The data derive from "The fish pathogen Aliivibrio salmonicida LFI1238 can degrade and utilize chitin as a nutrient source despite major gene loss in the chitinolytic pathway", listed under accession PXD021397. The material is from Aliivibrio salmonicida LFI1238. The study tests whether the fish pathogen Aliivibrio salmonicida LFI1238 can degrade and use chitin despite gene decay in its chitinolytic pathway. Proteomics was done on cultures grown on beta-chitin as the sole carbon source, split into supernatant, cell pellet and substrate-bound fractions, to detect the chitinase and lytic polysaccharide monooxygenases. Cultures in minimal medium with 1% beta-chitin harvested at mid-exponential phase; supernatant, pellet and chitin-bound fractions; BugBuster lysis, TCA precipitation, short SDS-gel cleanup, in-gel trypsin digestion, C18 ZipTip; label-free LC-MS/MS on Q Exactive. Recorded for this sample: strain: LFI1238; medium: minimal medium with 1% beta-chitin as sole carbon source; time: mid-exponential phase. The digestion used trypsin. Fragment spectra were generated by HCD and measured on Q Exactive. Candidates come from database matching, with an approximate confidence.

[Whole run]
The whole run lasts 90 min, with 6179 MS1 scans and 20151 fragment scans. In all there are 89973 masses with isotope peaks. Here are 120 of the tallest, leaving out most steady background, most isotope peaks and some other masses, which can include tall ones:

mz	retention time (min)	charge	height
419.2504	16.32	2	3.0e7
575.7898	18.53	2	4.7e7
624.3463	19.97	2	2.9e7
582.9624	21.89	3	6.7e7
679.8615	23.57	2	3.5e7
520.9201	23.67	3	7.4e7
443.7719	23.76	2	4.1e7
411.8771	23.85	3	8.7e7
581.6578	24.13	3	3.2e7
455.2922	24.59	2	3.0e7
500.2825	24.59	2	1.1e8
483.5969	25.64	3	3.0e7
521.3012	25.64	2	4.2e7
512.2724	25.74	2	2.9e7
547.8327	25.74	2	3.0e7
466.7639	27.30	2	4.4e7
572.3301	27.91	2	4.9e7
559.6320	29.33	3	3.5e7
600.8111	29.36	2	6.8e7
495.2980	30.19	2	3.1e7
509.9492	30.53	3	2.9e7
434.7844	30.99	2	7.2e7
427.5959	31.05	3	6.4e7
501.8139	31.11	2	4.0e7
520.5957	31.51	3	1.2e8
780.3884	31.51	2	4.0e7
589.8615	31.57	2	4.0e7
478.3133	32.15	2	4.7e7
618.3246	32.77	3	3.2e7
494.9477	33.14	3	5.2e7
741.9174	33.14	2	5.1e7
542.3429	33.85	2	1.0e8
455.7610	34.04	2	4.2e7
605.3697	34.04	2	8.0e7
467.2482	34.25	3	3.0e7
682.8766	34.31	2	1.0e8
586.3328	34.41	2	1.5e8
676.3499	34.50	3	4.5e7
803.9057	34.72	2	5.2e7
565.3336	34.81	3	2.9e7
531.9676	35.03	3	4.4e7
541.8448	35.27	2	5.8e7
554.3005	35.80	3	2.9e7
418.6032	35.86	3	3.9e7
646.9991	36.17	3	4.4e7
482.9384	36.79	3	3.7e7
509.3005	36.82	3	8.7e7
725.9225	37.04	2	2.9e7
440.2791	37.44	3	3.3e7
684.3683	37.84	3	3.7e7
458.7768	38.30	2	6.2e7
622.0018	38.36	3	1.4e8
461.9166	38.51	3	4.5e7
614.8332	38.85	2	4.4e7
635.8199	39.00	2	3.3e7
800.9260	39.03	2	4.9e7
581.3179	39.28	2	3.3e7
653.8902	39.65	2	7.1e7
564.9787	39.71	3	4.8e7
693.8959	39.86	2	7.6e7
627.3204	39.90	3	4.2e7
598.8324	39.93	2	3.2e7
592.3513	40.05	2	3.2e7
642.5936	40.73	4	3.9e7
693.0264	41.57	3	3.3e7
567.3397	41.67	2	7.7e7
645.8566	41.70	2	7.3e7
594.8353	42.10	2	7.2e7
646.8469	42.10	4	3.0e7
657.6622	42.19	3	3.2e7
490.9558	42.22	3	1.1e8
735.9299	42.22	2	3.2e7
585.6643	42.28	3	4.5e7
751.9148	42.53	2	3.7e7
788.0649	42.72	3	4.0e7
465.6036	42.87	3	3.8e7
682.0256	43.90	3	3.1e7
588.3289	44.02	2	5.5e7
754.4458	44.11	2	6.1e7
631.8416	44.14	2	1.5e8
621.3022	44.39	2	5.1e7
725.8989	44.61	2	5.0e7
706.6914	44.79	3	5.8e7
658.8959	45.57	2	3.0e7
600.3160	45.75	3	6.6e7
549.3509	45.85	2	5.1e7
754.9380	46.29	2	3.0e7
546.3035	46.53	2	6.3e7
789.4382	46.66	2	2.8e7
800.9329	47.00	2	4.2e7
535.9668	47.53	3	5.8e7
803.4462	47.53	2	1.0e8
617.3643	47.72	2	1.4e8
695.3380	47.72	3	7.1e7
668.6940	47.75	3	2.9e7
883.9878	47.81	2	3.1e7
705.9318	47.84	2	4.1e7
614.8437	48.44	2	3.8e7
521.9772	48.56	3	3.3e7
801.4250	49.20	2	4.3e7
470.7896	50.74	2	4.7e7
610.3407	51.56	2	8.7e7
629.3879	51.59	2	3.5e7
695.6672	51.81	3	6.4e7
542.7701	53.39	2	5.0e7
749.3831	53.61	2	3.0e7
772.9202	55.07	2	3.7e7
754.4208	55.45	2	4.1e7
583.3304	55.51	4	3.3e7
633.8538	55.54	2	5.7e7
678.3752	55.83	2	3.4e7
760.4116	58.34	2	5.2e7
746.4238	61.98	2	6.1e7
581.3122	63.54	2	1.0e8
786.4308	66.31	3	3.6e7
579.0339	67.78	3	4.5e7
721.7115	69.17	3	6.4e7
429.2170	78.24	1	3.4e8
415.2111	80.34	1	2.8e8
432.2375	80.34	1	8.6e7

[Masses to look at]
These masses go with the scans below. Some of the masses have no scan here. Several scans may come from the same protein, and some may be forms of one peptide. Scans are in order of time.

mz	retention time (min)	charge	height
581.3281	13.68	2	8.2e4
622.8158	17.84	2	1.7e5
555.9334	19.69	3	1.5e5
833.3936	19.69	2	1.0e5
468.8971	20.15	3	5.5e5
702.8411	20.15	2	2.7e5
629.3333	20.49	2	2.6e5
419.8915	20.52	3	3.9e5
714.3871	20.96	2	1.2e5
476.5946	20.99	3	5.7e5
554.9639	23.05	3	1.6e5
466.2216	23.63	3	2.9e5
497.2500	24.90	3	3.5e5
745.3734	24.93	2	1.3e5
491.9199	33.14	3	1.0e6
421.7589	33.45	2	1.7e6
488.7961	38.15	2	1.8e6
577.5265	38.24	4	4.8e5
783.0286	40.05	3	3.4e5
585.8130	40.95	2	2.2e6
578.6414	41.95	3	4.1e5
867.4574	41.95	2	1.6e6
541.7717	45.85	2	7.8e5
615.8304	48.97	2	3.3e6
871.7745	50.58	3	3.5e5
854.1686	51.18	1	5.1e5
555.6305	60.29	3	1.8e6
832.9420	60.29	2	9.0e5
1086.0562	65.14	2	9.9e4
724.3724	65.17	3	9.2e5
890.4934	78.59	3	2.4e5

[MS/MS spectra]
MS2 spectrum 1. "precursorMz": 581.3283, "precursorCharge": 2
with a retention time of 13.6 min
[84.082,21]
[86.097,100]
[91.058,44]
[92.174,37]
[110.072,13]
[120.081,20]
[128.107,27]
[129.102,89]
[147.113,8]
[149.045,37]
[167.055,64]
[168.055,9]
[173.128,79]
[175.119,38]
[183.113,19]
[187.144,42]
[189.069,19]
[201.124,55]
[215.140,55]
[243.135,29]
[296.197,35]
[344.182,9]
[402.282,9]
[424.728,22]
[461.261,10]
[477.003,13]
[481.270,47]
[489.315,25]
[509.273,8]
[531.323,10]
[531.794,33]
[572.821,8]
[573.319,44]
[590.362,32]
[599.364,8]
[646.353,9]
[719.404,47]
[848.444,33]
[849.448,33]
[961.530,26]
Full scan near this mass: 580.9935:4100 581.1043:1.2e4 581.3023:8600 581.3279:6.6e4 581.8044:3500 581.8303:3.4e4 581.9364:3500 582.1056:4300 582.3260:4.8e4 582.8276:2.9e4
Peak identities:
- 175.119: y1
- 402.282: y3
- 489.315: y4
- 590.362: y5
- 719.404: y6
- 848.444: y7
- 424.728: y7^2
- 961.530: y8
- 481.270: y8^2
- 531.794: y9^2
- 201.124: b2
- 183.113: b2-H2O
- 296.197: b3-H2O
- 173.128: a2
- 187.144: int(TL-CO)
- 215.140: int(TL)
- 243.135: int(LE)
- 344.182: int(TLE)
- 84.082: imm. K-NH3
- 86.097: imm. L/I
- 849.448: y7 M+1
Match: VTLEETSVKR
Assignment confidence: high
Other possibilities: none
Source protein: Cysteine--tRNA ligase (cysS, B6EH43)

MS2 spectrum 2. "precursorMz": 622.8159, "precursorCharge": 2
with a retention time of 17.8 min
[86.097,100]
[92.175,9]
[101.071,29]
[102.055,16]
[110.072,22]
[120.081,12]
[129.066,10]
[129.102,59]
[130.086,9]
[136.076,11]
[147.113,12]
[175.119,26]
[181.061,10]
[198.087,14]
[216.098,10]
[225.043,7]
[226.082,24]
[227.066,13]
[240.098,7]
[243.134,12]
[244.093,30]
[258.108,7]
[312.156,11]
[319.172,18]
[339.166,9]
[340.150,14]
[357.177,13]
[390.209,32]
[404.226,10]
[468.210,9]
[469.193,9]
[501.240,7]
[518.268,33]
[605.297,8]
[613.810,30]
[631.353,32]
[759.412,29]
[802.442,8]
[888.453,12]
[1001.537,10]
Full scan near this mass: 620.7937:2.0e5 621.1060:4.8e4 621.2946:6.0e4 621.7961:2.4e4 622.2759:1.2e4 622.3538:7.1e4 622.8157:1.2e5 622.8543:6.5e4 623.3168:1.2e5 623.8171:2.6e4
Peak identities:
- 175.119: y1
- 319.172: y3
- 390.209: y4
- 518.268: y5
- 631.353: y6
- 759.412: y7
- 888.453: y8
- 1001.537: y9
- 244.093: b2
- 357.177: b3
- 501.240: y5-NH3
- 226.082: b2-H2O
- 227.066: b2-NH3
- 339.166: b3-H2O
- 340.150: b3-NH3
- 468.210: b4-H2O
- 469.193: b4-NH3
- 101.071: a1
- 216.098: a2
- 613.810: precursor-H2O^2
- 129.066: int(AG)
- 240.098: int(EQ-H2O)
- 243.134: int(LE)
- 258.108: int(EQ)
- 86.097: imm. L/I
- 102.055: imm. E
Match: QDLEQLQAGSR
Assignment confidence: high
Other possibilities: none
Source protein: Cysteine--tRNA ligase (cysS, B6EH43)

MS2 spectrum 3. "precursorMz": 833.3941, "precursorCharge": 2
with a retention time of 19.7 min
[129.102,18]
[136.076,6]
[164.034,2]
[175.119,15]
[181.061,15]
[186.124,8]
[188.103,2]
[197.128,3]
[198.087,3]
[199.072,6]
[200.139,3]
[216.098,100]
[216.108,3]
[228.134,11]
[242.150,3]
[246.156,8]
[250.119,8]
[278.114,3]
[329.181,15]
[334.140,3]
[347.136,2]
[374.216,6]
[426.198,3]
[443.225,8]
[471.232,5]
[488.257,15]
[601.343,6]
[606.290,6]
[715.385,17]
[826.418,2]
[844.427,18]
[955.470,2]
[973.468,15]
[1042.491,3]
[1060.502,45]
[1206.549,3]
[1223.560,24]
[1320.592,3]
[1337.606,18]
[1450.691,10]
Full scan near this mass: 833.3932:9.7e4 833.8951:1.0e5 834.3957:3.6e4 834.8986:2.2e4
Peak identities:
- 175.119: y1
- 246.156: y2
- 374.216: y3
- 488.257: y4
- 601.343: y5
- 715.385: y6
- 844.427: y7
- 973.468: y8
- 1060.502: y9
- 1223.560: y10
- 1337.606: y11
- 1450.691: y12
- 216.098: b2
- 329.181: b3
- 443.225: b4
- 606.290: b5
- 471.232: y4-NH3
- 826.418: y7-H2O
- 1042.491: y9-H2O
- 1206.549: y10-NH3
- 1320.592: y11-NH3
- 198.087: b2-H2O
- 199.072: b2-NH3
- 426.198: b4-NH3
- 188.103: a2
- 200.139: int(LN-CO)
- 228.134: int(LN)
- 242.150: int(QL)
- 250.119: int(NY-CO)
- 278.114: int(NY)
- 136.076: imm. Y
Match: SQLNYSEENLNQAR
Assignment confidence: high
Other possibilities: none
Source protein: Cysteine--tRNA ligase (cysS, B6EH43)

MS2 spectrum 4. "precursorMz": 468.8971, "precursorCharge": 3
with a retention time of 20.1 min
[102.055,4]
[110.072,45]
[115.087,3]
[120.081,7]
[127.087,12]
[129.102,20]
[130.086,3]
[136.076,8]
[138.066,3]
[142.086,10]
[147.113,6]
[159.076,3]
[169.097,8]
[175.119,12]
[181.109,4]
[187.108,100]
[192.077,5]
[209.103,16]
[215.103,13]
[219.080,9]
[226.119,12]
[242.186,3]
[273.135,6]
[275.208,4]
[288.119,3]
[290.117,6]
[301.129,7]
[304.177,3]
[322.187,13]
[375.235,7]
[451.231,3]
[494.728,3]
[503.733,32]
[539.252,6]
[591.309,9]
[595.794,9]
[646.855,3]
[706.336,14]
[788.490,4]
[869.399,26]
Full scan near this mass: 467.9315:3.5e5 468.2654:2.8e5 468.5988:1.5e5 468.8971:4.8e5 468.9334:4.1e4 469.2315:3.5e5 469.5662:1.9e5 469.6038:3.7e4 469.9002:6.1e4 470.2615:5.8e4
Peak identities:
- 175.119: y1
- 375.235: y3
- 591.309: y5
- 706.336: y6
- 869.399: y7
- 503.733: y8^2
- 539.252: y9^2
- 595.794: y10^2
- 215.103: b2
- 494.728: y8-H2O^2
- 187.108: a2
- 181.109: int(AH-CO)
- 209.103: int(AH)
- 273.135: int(HY-CO)
- 301.129: int(HY)
- 322.187: int(LAH)
- 102.055: imm. E
- 110.072: imm. H
- 136.076: imm. Y
Match: DVLAHYDSETVR
Assignment confidence: high
Other possibilities: none
Source protein: Cysteine--tRNA ligase (cysS, B6EH43)

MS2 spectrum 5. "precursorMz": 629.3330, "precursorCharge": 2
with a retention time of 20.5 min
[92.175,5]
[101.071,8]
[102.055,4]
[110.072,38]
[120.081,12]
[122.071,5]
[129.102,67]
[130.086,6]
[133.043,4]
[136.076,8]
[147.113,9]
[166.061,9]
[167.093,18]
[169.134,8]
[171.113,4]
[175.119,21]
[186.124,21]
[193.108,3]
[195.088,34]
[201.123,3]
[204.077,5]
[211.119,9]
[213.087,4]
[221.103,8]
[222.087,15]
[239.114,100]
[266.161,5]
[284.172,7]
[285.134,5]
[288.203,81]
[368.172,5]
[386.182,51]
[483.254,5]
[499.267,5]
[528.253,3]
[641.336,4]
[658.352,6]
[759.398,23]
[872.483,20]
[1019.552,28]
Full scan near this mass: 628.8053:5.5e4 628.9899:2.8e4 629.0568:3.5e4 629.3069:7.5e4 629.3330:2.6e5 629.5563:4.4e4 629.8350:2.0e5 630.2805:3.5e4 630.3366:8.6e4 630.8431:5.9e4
Peak identities:
- 175.119: y1
- 288.203: y2
- 658.352: y6
- 759.398: y7
- 872.483: y8
- 1019.552: y9
- 239.114: b2
- 386.182: b3
- 499.267: b4
- 483.254: y4-NH3
- 221.103: b2-H2O
- 368.172: b3-H2O
- 211.119: a2
- 213.087: int(PD)
- 285.134: int(HF)
- 110.072: imm. H
- 120.081: imm. F
Match: THFITSAPDIR
Assignment confidence: high
Other possibilities: none
Source protein: Probable GTP-binding protein EngB (engB, B6EPK9)

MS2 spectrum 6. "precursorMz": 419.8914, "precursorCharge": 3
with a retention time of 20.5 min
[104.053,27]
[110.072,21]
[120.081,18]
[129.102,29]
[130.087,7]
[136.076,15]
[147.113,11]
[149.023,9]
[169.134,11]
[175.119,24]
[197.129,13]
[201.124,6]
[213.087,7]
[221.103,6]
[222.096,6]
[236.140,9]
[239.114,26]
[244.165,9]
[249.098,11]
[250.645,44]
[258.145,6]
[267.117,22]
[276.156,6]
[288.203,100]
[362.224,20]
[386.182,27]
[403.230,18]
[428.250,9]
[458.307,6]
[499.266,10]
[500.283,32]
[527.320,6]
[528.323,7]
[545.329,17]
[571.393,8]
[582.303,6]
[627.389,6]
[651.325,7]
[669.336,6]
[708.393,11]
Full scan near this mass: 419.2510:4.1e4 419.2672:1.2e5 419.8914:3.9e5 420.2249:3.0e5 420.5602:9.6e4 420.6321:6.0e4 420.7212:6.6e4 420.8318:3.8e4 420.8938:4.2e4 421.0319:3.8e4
Same neutral mass as scan 5, in a different charge state and at about the same time. Recurring here: scan 5's b2, b3, b4, y1 and y2.
Peak identities:
- 175.119: y1
- 288.203: y2
- 403.230: y3
- 500.283: y4
- 250.645: y4^2
- 239.114: b2
- 386.182: b3
- 499.266: b4
- 221.103: b2-H2O
- 582.303: b5-H2O
- 669.336: b6-H2O
- 213.087: int(PD)
- 110.072: imm. H
- 120.081: imm. F
Match: THFITSAPDIR
Assignment confidence: high
Other possibilities: none
Source protein: Probable GTP-binding protein EngB (engB, B6EPK9)

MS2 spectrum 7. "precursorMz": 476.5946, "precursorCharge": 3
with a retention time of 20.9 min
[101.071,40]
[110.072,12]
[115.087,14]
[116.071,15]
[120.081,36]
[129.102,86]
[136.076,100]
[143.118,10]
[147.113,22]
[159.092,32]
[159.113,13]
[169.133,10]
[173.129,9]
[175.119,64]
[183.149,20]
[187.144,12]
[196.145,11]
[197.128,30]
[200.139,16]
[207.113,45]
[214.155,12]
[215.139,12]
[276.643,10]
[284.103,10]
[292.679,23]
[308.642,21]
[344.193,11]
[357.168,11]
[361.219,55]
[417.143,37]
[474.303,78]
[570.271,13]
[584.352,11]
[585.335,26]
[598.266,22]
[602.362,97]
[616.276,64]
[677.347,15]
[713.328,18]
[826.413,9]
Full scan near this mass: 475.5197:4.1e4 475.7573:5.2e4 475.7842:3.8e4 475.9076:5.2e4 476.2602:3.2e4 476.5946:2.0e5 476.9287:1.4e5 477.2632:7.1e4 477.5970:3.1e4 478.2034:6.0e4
Peak identities:
- 175.119: y1
- 361.219: y3
- 474.303: y4
- 602.362: y5
- 200.139: b2
- 616.276: b6
- 308.642: b6^2
- 713.328: b7
- 357.168: b7^2
- 826.413: b8
- 344.193: y3-NH3
- 584.352: y5-H2O
- 585.335: y5-NH3
- 292.679: y5-H2O^2
- 598.266: b6-H2O
- 417.143: int(PM(+15.99)GD)
- 101.071: imm. Q
Match: KAPM(+15.99)GDPLQISVR
Assignment confidence: high
Other possibilities: none
Source protein: Ferrous iron transport protein FeoA (VSAL_I2257, B6EJ16)

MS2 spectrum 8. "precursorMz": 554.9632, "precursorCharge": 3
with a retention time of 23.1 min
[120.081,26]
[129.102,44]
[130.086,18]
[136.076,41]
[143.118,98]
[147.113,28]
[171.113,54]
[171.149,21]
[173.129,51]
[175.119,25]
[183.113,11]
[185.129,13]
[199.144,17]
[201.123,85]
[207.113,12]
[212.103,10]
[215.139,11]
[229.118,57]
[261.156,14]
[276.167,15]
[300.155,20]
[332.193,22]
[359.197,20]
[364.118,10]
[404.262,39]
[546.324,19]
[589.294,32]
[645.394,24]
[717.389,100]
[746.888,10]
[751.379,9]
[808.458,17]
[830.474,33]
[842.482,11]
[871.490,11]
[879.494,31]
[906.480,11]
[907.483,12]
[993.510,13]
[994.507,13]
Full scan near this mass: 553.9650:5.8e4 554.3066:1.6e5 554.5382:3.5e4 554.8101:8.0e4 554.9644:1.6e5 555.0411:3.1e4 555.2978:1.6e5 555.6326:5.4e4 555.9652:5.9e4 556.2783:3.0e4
Peak identities:
- 147.113: y1
- 404.262: y3
- 717.389: y6
- 359.197: y6^2
- 830.474: y7
- 746.888: y13^2
- 171.113: b2
- 129.102: y1-H2O
- 130.086: y1-NH3
- 143.118: a2
- 364.118: int(TDM(+15.99))
Match: AVVTDM(+15.99)SLLPTDTRK
Assignment confidence: fairly high
Other possibilities: none
Source protein: Ferrous iron transport protein FeoA (VSAL_I2257, B6EJ16)
Likely co-fragmented peptide: VEAYVTIAGGK (2+), giving b2 229.118, y3 261.156, b3 300.155, y4 332.193, y6 546.324, y7 645.394, y8 808.458, y9 879.494

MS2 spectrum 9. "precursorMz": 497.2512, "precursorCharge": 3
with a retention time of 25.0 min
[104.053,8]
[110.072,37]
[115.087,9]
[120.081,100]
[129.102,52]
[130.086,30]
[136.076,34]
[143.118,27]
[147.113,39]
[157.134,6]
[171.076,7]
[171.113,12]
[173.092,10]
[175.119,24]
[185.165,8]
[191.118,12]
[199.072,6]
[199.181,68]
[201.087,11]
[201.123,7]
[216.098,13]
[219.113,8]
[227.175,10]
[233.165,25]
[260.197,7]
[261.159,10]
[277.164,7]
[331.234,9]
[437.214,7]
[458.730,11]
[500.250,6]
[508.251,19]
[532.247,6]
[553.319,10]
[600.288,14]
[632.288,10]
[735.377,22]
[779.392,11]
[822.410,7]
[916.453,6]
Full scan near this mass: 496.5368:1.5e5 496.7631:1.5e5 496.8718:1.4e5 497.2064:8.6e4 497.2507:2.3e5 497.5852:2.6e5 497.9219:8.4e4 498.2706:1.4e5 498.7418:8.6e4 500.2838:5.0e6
Peak identities:
- 147.113: y1
- 260.197: y2
- 331.234: y3
- 779.392: y7
- 916.453: y8
- 458.730: y8^2
- 532.247: y9^2
- 632.288: y11^2
- 227.175: b2
- 129.102: y1-H2O
- 130.086: y1-NH3
- 500.250: y9-CH4SO^2
- 600.288: y11-CH4SO^2
- 199.181: a2
- 173.092: int(AE-CO)
- 201.087: int(AE)
- 104.053: imm. M
- 110.072: imm. H
- 120.081: imm. F
Match: LIAEM(+15.99)HADFDALK
Assignment confidence: high
Other possibilities: none
Source protein: Cysteine--tRNA ligase (cysS, B6EH43)

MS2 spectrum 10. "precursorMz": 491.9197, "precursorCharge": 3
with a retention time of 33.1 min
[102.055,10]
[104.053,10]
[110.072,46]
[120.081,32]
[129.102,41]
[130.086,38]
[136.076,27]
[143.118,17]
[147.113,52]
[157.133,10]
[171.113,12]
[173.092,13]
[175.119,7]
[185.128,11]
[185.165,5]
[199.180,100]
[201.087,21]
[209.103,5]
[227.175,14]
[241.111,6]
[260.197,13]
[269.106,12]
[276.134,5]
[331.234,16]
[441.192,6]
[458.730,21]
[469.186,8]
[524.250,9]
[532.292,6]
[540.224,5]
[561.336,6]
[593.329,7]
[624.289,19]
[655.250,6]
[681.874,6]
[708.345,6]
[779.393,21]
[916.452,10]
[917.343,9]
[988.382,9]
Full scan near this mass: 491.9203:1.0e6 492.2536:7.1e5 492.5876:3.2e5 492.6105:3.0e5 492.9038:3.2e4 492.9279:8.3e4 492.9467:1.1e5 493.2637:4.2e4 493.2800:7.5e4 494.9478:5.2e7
Compared with scan 9, this peptide measures about 15.99 Da lighter. Recurring here: scan 9's b2, y1, y2, y3, y7, y8 and y8^2. Moved by the same mass, divided by the ion's charge: that scan's y9^2 to 524.250, y11^2 to 624.289.
Peak identities:
- 147.113: y1
- 260.197: y2
- 331.234: y3
- 593.329: y5
- 779.393: y7
- 916.452: y8
- 458.730: y8^2
- 524.250: y9^2
- 624.289: y11^2
- 227.175: b2
- 129.102: y1-H2O
- 130.086: y1-NH3
- 199.180: a2
- 157.133: int(IA-CO)
- 173.092: int(AE-CO)
- 185.128: int(IA)
- 201.087: int(AE)
- 209.103: int(HA)
- 241.111: int(MH-CO)
- 269.106: int(MH)
- 469.186: int(AEMH)
- 102.055: imm. E
- 104.053: imm. M
- 110.072: imm. H
- 120.081: imm. F
Match: LIAEMHADFDALK
Assignment confidence: high
Other possibilities: none
Source protein: Cysteine--tRNA ligase (cysS, B6EH43)

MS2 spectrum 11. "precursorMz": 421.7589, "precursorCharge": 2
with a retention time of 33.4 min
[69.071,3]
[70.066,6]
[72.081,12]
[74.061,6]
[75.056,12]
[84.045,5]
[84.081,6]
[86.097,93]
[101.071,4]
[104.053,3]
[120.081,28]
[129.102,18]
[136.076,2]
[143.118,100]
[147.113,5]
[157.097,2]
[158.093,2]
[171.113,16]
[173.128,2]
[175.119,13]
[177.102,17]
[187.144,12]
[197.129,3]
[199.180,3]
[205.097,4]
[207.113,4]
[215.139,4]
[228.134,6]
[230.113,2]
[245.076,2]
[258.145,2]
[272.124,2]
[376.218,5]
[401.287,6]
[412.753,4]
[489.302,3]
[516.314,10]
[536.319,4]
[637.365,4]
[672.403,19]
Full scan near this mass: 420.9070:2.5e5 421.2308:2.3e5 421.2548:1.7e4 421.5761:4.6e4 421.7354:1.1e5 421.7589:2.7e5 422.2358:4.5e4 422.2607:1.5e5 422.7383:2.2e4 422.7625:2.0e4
Peak identities:
- 175.119: y1
- 401.287: y3
- 516.314: y4
- 672.403: y6
- 171.113: b2
- 228.134: b3
- 158.093: y1-NH3
- 143.118: a2
- 412.753: precursor-H2O^2
- 129.102: int(GV-CO)
- 157.097: int(GV)
- 272.124: int(GVD)
- 72.081: imm. V
- 86.097: imm. L/I
Match: GIGVDLLR
Assignment confidence: high
Other possibilities: none
Source protein: Probable GTP-binding protein EngB (engB, B6EPK9)

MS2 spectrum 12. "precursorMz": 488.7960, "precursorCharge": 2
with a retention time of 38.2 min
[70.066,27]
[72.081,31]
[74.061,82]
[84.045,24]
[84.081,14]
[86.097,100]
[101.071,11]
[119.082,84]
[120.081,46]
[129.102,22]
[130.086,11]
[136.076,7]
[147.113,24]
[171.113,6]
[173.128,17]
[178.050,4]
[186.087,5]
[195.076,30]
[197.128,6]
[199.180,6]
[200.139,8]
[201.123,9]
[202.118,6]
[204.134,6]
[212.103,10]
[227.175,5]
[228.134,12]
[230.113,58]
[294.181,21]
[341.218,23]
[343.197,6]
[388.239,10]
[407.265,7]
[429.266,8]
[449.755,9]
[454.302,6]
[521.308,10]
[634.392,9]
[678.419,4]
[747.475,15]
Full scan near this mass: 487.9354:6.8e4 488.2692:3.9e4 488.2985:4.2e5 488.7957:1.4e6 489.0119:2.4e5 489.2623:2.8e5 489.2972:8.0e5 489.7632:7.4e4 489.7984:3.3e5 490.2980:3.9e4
Peak identities:
- 147.113: y1
- 294.181: y2
- 407.265: y3
- 521.308: y4
- 634.392: y5
- 747.475: y6
- 230.113: b2
- 343.197: b3
- 129.102: y1-H2O
- 130.086: y1-NH3
- 212.103: b2-H2O
- 74.061: a1
- 202.118: a2
- 199.180: int(LI-CO)
- 200.139: int(IN-CO)
- 227.175: int(LI)
- 228.134: int(IN)
- 341.218: int(LIN)
- 454.302: int(LINL)
- 84.045: imm. Q-NH3
- 84.081: imm. K-NH3
- 86.097: imm. L/I
- 101.071: imm. Q
- 120.081: imm. F
Match: TQLINLFK
Assignment confidence: high
Other possibilities: none
Source protein: Probable GTP-binding protein EngB (engB, B6EPK9)

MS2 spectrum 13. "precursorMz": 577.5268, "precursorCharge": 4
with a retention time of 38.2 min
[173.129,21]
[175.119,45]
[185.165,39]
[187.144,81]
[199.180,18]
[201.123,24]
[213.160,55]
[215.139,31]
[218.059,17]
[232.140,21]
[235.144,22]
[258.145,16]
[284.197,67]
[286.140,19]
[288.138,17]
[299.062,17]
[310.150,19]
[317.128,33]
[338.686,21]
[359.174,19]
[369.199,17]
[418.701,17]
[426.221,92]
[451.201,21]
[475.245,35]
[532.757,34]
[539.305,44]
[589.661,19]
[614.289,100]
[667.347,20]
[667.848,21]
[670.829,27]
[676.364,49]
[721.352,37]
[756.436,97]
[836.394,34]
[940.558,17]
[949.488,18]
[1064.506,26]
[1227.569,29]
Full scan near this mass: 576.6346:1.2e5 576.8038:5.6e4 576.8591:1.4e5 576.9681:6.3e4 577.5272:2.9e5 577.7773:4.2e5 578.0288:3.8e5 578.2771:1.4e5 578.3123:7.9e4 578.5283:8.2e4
Peak identities:
- 175.119: y1
- 232.140: y2
- 369.199: y3
- 426.221: y4
- 539.305: y5
- 676.364: y6
- 338.686: y6^2
- 836.394: y7
- 418.701: y7^2
- 475.245: y8^2
- 1064.506: y9
- 532.757: y9^2
- 1227.569: y10
- 614.289: y10^2
- 670.829: y11^2
- 721.352: y12^2
- 288.138: b3
- 451.201: b4
- 173.129: int(VT-CO)
- 187.144: int(TI-CO)
- 201.123: int(VT)
- 215.139: int(TI)
- 218.059: int(C(+57.02)G)
- 258.145: int(GVT)
- 317.128: int(VC(+57.02)G)
Match: VGMYVC(+57.02)GVTIYDLC(+57.02)HIGHGR
Assignment confidence: high
Other possibilities: none
Source protein: Cysteine--tRNA ligase (cysS, B6EH43)

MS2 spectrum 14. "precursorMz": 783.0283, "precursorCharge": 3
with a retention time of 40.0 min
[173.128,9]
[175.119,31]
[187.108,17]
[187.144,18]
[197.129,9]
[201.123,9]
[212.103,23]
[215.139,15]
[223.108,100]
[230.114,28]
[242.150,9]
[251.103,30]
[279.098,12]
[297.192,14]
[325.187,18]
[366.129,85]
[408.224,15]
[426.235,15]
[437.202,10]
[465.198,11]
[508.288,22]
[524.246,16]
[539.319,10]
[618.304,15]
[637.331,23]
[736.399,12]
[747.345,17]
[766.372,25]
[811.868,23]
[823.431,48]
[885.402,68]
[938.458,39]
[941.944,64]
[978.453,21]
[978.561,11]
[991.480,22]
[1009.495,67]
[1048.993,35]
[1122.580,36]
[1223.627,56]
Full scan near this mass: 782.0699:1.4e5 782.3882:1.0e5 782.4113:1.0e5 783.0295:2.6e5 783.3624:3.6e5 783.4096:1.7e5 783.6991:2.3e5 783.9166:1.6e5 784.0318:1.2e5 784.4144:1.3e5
Peak identities: none
Match: no confident match
Seems to contain ions of: GATITLADSVEGYIR (2+), giving y1 175.119, b3 230.114, y4 508.288, y5 637.331, y6 736.399, y7 823.431, y8 938.458, y9 1009.495, y10 1122.580, y11 1223.627

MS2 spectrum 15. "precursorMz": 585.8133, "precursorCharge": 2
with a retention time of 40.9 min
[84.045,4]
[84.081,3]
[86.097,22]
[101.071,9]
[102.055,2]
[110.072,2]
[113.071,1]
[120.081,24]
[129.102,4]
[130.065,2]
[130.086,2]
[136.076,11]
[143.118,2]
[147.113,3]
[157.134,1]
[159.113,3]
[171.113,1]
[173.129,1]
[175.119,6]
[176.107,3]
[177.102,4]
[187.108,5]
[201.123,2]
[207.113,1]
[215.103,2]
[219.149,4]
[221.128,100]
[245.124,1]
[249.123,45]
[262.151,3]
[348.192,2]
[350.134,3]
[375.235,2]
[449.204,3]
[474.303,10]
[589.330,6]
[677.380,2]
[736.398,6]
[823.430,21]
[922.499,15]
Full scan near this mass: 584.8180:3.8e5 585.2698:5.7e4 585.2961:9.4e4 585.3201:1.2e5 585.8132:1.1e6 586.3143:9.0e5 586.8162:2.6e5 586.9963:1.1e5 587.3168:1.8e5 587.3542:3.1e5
Peak identities:
- 175.119: y1
- 262.151: y2
- 375.235: y3
- 474.303: y4
- 589.330: y5
- 736.398: y6
- 823.430: y7
- 922.499: y8
- 249.123: b2
- 348.192: b3
- 245.124: y2-NH3
- 221.128: a2
- 159.113: int(VS-CO)
- 173.129: int(IS-CO)
- 187.108: int(VS)
- 201.123: int(IS)
- 215.103: int(DV)
- 350.134: int(SFD)
- 449.204: int(VSFD)
- 86.097: imm. L/I
- 120.081: imm. F
Match: TFVSFDVISR
Assignment confidence: high
Other possibilities: none
Source protein: Cysteine--tRNA ligase (cysS, B6EH43)

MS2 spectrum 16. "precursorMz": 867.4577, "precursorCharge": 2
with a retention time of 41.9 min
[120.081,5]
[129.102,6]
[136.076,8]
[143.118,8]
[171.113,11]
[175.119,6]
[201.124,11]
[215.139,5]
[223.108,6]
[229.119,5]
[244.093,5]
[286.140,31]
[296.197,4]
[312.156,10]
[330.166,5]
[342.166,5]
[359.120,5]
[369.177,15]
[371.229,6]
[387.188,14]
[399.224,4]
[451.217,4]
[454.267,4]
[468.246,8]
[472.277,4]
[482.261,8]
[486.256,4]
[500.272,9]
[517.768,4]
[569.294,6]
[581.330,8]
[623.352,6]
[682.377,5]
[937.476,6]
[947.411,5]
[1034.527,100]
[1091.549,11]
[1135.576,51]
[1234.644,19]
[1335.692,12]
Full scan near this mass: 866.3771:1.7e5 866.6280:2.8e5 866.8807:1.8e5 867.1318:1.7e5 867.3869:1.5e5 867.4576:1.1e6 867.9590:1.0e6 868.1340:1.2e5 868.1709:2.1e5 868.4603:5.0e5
Peak identities:
- 175.119: y1
- 623.352: y5
- 937.476: y9
- 1034.527: y10
- 517.768: y10^2
- 1135.576: y11
- 1234.644: y12
- 1335.692: y13
- 171.113: b2
- 286.140: b3
- 399.224: b4
- 500.272: b5
- 482.261: b5-H2O
- 581.330: b6-H2O
- 682.377: b7-H2O
- 143.118: a2
- 371.229: a4
- 472.277: a5
- 201.124: int(TV)
- 215.139: int(LT)
- 229.119: int(LD)
- 244.093: int(GGE)
- 312.156: int(DLT-H2O)
- 330.166: int(DLT)
- 120.081: imm. F
Match: GLDLTVTPAGGETFVTR
Assignment confidence: high
Other possibilities: none
Source protein: Cysteine--tRNA ligase (cysS, B6EH43)

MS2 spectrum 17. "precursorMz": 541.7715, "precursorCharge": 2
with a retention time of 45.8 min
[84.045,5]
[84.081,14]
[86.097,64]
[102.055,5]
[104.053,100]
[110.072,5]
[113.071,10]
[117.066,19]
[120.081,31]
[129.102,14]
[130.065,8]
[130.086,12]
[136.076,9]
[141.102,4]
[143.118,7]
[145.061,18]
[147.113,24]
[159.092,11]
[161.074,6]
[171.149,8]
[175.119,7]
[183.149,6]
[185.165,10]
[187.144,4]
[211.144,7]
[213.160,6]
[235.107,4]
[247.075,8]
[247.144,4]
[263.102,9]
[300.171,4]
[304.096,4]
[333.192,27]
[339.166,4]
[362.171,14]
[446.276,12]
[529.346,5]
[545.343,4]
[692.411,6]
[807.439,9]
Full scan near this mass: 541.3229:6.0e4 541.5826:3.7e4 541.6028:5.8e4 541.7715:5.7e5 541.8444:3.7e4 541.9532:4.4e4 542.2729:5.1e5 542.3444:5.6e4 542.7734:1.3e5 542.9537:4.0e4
Peak identities:
- 147.113: y1
- 333.192: y2
- 446.276: y3
- 545.343: y4
- 692.411: y5
- 807.439: y6
- 145.061: b2
- 129.102: y1-H2O
- 130.086: y1-NH3
- 117.066: a2
- 185.165: int(VL-CO)
- 213.160: int(VL)
- 235.107: int(DF-CO)
- 247.075: int(MD)
- 247.144: int(FV)
- 263.102: int(DF)
- 300.171: int(LW)
- 304.096: int(GMD)
- 362.171: int(DFV)
- 84.081: imm. K-NH3
- 86.097: imm. L/I
- 104.053: imm. M
- 120.081: imm. F
- 159.092: imm. W
Match: SGMDFVLWK
Assignment confidence: high
Other possibilities: none
Source protein: Cysteine--tRNA ligase (cysS, B6EH43)

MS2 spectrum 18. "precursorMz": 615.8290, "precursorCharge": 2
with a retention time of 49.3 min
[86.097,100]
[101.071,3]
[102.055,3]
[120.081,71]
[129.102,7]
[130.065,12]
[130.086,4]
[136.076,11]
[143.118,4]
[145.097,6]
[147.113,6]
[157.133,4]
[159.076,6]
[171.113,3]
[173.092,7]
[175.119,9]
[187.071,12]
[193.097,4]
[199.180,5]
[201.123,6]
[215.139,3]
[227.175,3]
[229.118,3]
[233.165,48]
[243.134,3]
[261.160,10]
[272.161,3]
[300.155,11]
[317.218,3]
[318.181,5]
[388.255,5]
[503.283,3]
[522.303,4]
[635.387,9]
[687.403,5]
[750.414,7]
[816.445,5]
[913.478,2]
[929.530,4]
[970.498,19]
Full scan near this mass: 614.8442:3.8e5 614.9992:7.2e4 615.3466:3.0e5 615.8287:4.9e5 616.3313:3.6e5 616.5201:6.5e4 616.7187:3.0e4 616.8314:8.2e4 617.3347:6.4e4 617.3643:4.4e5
Peak identities:
- 175.119: y1
- 522.303: y4
- 635.387: y5
- 750.414: y6
- 913.478: y7
- 970.498: y8
- 261.160: b2
- 318.181: b3
- 233.165: a2
- 143.118: int(LG-CO)
- 171.113: int(LG)
- 201.123: int(DL-CO)
- 215.139: int(LT)
- 229.118: int(DL)
- 86.097: imm. L/I
- 120.081: imm. F
- 136.076: imm. Y
Match: FLGYDLTFVR
Assignment confidence: high
Other possibilities: none
Source protein: Cysteine--tRNA ligase (cysS, B6EH43)
Likely co-fragmented peptide: DAILEAIDAGIK (2+), giving y1 147.113, b2 187.071, b3 300.155, y3 317.218, y4 388.255, y5 503.283, y7 687.403, y8 816.445, y9 929.530

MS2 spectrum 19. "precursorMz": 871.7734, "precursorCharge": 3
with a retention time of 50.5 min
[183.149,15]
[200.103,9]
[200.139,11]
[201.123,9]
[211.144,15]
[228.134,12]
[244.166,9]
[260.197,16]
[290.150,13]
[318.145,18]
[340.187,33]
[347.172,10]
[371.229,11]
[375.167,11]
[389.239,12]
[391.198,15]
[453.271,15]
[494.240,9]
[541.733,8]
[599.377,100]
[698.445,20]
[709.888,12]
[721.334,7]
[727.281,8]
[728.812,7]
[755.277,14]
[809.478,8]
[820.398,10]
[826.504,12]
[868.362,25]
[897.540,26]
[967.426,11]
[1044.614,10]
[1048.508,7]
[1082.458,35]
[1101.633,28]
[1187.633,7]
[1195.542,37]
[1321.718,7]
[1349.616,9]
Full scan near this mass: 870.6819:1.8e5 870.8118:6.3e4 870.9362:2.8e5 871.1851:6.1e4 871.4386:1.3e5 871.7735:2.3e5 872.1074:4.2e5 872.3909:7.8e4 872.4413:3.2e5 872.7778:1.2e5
Peak identities:
- 260.197: y2
- 389.239: y3
- 599.377: y5
- 698.445: y6
- 826.504: y7
- 897.540: y8
- 1044.614: y9
- 1101.633: y10
- 1321.718: y12
- 709.888: y13^2
- 755.277: b6
- 868.362: b7
- 967.426: b8
- 1082.458: b9
- 541.733: b9^2
- 1195.542: b10
- 1349.616: b12
- 371.229: y3-H2O
- 809.478: y7-NH3
- 727.281: a6
- 183.149: int(LP-CO)
- 200.103: int(AQ)
- 200.139: int(QV-CO)
- 211.144: int(LP)
- 228.134: int(QV)
- 318.145: int(PGY)
- 340.187: int(PIE)
- 347.172: int(FAQ)
- 375.167: int(PGYG)
- 453.271: int(PIEL)
Match: VDENC(+57.02)HIVDLPGYGFAQVPIELK
Assignment confidence: high
Other possibilities: none
Source protein: Probable GTP-binding protein EngB (engB, B6EPK9)

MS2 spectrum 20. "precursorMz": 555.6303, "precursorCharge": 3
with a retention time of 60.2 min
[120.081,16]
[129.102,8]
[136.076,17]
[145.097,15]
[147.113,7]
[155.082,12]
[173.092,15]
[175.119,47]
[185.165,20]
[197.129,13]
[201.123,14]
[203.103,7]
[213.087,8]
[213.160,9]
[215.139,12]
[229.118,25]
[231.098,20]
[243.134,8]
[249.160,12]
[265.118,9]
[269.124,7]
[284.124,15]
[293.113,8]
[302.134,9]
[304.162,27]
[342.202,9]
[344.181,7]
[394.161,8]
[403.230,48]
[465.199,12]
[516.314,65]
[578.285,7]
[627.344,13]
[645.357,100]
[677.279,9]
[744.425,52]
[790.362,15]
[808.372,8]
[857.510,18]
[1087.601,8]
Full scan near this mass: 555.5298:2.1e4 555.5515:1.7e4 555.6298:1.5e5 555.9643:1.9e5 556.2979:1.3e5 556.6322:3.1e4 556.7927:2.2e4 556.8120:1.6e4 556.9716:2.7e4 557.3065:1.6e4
Peak identities:
- 175.119: y1
- 304.162: y2
- 403.230: y3
- 516.314: y4
- 645.357: y5
- 744.425: y6
- 857.510: y7
- 1087.601: y9
- 173.092: b2
- 302.134: b3
- 465.199: b4
- 578.285: b5
- 808.372: b7
- 627.344: y5-H2O
- 155.082: b2-H2O
- 284.124: b3-H2O
- 790.362: b7-H2O
- 145.097: a2
- 185.165: int(IV-CO)
- 197.129: int(IT-H2O)
- 201.123: int(VE-CO)
- 203.103: int(TE-CO)
- 213.087: int(TE-H2O)
- 213.160: int(IV)
- 215.139: int(IT)
- 229.118: int(VE)
- 231.098: int(TE)
- 243.134: int(EI)
- 265.118: int(EY-CO)
- 293.113: int(EY)
- 342.202: int(EIV)
- 344.181: int(ITE)
- 394.161: int(TEY)
- 136.076: imm. Y
Match: ATEYITEIVELVER
Assignment confidence: high
Other possibilities: none
Source protein: Cysteine--tRNA ligase (cysS, B6EH43)

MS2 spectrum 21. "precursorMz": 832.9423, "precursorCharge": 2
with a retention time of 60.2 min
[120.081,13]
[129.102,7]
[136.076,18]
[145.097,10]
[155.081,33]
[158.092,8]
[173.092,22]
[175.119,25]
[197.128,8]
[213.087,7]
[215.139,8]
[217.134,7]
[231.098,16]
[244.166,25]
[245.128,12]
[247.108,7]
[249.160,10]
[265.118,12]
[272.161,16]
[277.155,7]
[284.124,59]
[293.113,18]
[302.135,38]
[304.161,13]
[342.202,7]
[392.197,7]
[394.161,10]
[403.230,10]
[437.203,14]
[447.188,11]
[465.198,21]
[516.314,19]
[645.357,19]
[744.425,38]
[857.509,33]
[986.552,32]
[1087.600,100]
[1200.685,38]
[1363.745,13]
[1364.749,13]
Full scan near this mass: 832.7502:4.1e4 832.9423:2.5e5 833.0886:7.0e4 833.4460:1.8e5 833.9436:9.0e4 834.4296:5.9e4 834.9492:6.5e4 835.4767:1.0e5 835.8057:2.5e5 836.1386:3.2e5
The same neutral mass as scan 20, at another charge and at about the same time. Shared peaks include scan 20's y1, y2, y3, y4, y5, y6, y7 and y9.
Peak identities:
- 175.119: y1
- 304.161: y2
- 403.230: y3
- 516.314: y4
- 645.357: y5
- 744.425: y6
- 857.509: y7
- 986.552: y8
- 1087.600: y9
- 1200.685: y10
- 1363.745: y11
- 173.092: b2
- 302.135: b3
- 465.198: b4
- 158.092: y1-NH3
- 155.081: b2-H2O
- 284.124: b3-H2O
- 447.188: b4-H2O
- 145.097: a2
- 437.203: a4
- 197.128: int(IT-H2O)
- 213.087: int(TE-H2O)
- 215.139: int(IT)
- 231.098: int(TE)
- 249.160: int(YI-CO)
- 265.118: int(EY-CO)
- 277.155: int(YI)
- 293.113: int(EY)
- 342.202: int(EIV)
- 394.161: int(TEY)
- 136.076: imm. Y
- 1364.749: y11 M+1
Match: ATEYITEIVELVER
Assignment confidence: high
Other possibilities: none
Source protein: Cysteine--tRNA ligase (cysS, B6EH43)

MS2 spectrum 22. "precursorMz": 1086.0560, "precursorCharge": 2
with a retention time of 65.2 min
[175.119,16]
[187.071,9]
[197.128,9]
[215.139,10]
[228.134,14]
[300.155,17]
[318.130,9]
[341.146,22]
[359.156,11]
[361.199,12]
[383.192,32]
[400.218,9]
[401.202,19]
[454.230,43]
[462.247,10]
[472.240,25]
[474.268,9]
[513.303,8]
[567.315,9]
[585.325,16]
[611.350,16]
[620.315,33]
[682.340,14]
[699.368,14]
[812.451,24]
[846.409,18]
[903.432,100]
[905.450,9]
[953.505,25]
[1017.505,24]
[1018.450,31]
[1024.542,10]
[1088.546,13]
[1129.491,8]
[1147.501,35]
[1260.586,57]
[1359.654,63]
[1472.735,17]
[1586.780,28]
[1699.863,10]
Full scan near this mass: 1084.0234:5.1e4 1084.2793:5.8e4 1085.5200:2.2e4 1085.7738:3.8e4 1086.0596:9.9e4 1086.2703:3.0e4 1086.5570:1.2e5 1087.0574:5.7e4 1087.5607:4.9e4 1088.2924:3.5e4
Peak identities:
- 175.119: y1
- 361.199: y2
- 462.247: y3
- 620.315: y5
- 846.409: y7
- 903.432: y8
- 1018.450: y9
- 1147.501: y10
- 1260.586: y11
- 1359.654: y12
- 1472.735: y13
- 1586.780: y14
- 1699.863: y15
- 187.071: b2
- 300.155: b3
- 401.202: b4
- 472.240: b5
- 585.325: b6
- 699.368: b7
- 812.451: b8
- 1129.491: y10-H2O
- 383.192: b4-H2O
- 454.230: b5-H2O
- 567.315: b6-H2O
- 682.340: b7-NH3
- 197.128: int(IT-H2O)
- 215.139: int(IT)
- 228.134: int(LN)
- 341.146: int(GPEG)
- 400.218: int(TALN)
Match: DAITALNIVLEDGPEGTTWR
Assignment confidence: high
Other possibilities: none
Source protein: Cysteine--tRNA ligase (cysS, B6EH43)

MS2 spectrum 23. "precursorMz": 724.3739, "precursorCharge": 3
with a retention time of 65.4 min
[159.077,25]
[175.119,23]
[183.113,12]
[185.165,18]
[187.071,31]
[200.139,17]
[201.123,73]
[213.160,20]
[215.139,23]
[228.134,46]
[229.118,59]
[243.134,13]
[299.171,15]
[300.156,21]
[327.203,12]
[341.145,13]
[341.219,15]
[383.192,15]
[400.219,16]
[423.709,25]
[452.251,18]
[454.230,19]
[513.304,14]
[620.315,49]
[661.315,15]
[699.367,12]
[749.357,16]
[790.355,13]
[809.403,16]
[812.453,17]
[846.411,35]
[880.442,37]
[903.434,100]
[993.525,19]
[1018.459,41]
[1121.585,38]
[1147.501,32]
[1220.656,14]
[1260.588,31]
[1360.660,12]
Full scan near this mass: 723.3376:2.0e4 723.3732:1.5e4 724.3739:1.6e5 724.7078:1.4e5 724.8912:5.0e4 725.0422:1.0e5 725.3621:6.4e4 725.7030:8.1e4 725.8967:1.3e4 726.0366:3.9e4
Same neutral mass as scan 22, in a different charge state and at about the same time. Shared peaks include scan 22's b8, y1, y5, y7, y8, y9, y10 and y11.
Peak identities:
- 175.119: y1
- 620.315: y5
- 749.357: y6
- 846.411: y7
- 423.709: y7^2
- 903.434: y8
- 1018.459: y9
- 1147.501: y10
- 1260.588: y11
- 187.071: b2
- 300.156: b3
- 699.367: b7
- 812.453: b8
- 383.192: b4-H2O
- 454.230: b5-H2O
- 159.077: a2
- 185.165: int(IV-CO)
- 200.139: int(LN-CO)
- 213.160: int(IV)
- 215.139: int(IT)
- 228.134: int(LN)
- 243.134: int(LE)
- 299.171: int(ALN)
- 327.203: int(NIV)
- 341.145: int(GPEG)
- 341.219: int(LNI)
- 400.219: int(TALN)
Match: DAITALNIVLEDGPEGTTWR
Assignment confidence: high
Other possibilities: none
Source protein: Cysteine--tRNA ligase (cysS, B6EH43)

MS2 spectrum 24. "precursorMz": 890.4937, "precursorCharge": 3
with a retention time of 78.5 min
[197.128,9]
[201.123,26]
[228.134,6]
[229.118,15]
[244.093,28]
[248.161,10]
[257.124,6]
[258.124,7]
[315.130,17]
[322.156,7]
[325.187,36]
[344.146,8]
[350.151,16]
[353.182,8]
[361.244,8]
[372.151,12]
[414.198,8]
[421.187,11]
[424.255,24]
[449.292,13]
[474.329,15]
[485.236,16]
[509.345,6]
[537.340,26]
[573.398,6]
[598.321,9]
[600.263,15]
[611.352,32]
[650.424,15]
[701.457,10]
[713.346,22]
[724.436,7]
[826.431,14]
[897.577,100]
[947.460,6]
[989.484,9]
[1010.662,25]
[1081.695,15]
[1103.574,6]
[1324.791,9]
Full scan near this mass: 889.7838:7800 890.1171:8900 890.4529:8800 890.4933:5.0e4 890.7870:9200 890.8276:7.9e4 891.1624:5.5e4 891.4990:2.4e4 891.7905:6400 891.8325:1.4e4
Peak identities:
- 248.161: y2
- 361.244: y3
- 474.329: y4
- 573.398: y5
- 701.457: y6
- 897.577: y8
- 449.292: y8^2
- 1010.662: y9
- 1081.695: y10
- 1324.791: y12
- 229.118: b2
- 344.146: b3
- 600.263: b5
- 713.346: b6
- 826.431: b7
- 201.123: a2
- 197.128: int(PV)
- 228.134: int(VQ)
- 244.093: int(DQ)
- 257.124: int(QQ)
- 258.124: int(WA)
- 315.130: int(DQA)
- 322.156: int(YW-CO)
- 325.187: int(PVQ)
- 350.151: int(YW)
- 372.151: int(DQQ)
- 414.198: int(AVDQ)
- 421.187: int(YWA)
- 424.255: int(PVQV)
- 485.236: int(LDQQ)
- 537.340: int(PVQVL)
- 650.424: int(PVQVLL)
Match: DLDQQLIYWAVDQAIPVQVLLTK
Assignment confidence: high
Other possibilities: none
Source protein: Probable GTP-binding protein EngB (engB, B6EPK9)

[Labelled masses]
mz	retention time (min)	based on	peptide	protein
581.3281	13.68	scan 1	VTLEETSVKR	cysS
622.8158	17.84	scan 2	QDLEQLQAGSR	cysS
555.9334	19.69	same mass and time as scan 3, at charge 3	SQLNYSEENLNQAR	cysS
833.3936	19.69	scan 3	SQLNYSEENLNQAR	cysS
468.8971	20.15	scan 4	DVLAHYDSETVR	cysS
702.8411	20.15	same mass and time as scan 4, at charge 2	DVLAHYDSETVR	cysS
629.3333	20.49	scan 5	THFITSAPDIR	engB
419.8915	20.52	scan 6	THFITSAPDIR	engB
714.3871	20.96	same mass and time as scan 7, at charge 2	KAPM(+15.99)GDPLQISVR	Ferrous iron transport protein FeoA (B6EJ16)
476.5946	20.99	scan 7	KAPM(+15.99)GDPLQISVR	Ferrous iron transport protein FeoA (B6EJ16)
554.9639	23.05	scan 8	AVVTDM(+15.99)SLLPTDTRK	Ferrous iron transport protein FeoA (B6EJ16)
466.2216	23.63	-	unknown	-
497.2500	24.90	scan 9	LIAEM(+15.99)HADFDALK	cysS
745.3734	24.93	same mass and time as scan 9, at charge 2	LIAEM(+15.99)HADFDALK	cysS
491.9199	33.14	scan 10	LIAEMHADFDALK	cysS
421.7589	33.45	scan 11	GIGVDLLR	engB
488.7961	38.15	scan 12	TQLINLFK	engB
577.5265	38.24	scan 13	VGMYVC(+57.02)GVTIYDLC(+57.02)HIGHGR	cysS
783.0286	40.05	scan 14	unknown	-
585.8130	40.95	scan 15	TFVSFDVISR	cysS
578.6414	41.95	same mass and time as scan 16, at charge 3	GLDLTVTPAGGETFVTR	cysS
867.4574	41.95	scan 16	GLDLTVTPAGGETFVTR	cysS
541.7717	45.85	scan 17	SGMDFVLWK	cysS
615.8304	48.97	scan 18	FLGYDLTFVR	cysS
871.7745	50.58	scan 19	VDENC(+57.02)HIVDLPGYGFAQVPIELK	engB
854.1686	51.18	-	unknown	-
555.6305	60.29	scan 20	ATEYITEIVELVER	cysS
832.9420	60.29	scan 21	ATEYITEIVELVER	cysS
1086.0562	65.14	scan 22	DAITALNIVLEDGPEGTTWR	cysS
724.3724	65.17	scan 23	DAITALNIVLEDGPEGTTWR	cysS
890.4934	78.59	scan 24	DLDQQLIYWAVDQAIPVQVLLTK	engB

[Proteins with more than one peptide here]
- Scans 1, 2, 3, 4, 9, 10, 13, 15, 16, 17, 18, 20, 21, 22 and 23: 12 peptides of Cysteine--tRNA ligase (cysS, B6EH43). These scans cover residues 23-52, 56-65, 92-104, 114-127, 158-187, 281-292, 302-315, 327-343 and 441-460 of its 462 residues.
- Scans 5, 6, 11, 12, 19 and 24: 5 peptides of Probable GTP-binding protein EngB (engB, B6EPK9). These scans cover residues 19-29, 72-102, 134-156 and 193-200 of its 224 residues.
- Scans 7 and 8: 2 peptides of Ferrous iron transport protein FeoA (VSAL_I2257, B6EJ16). These scans cover residues 12-26 and 44-56 of its 75 residues.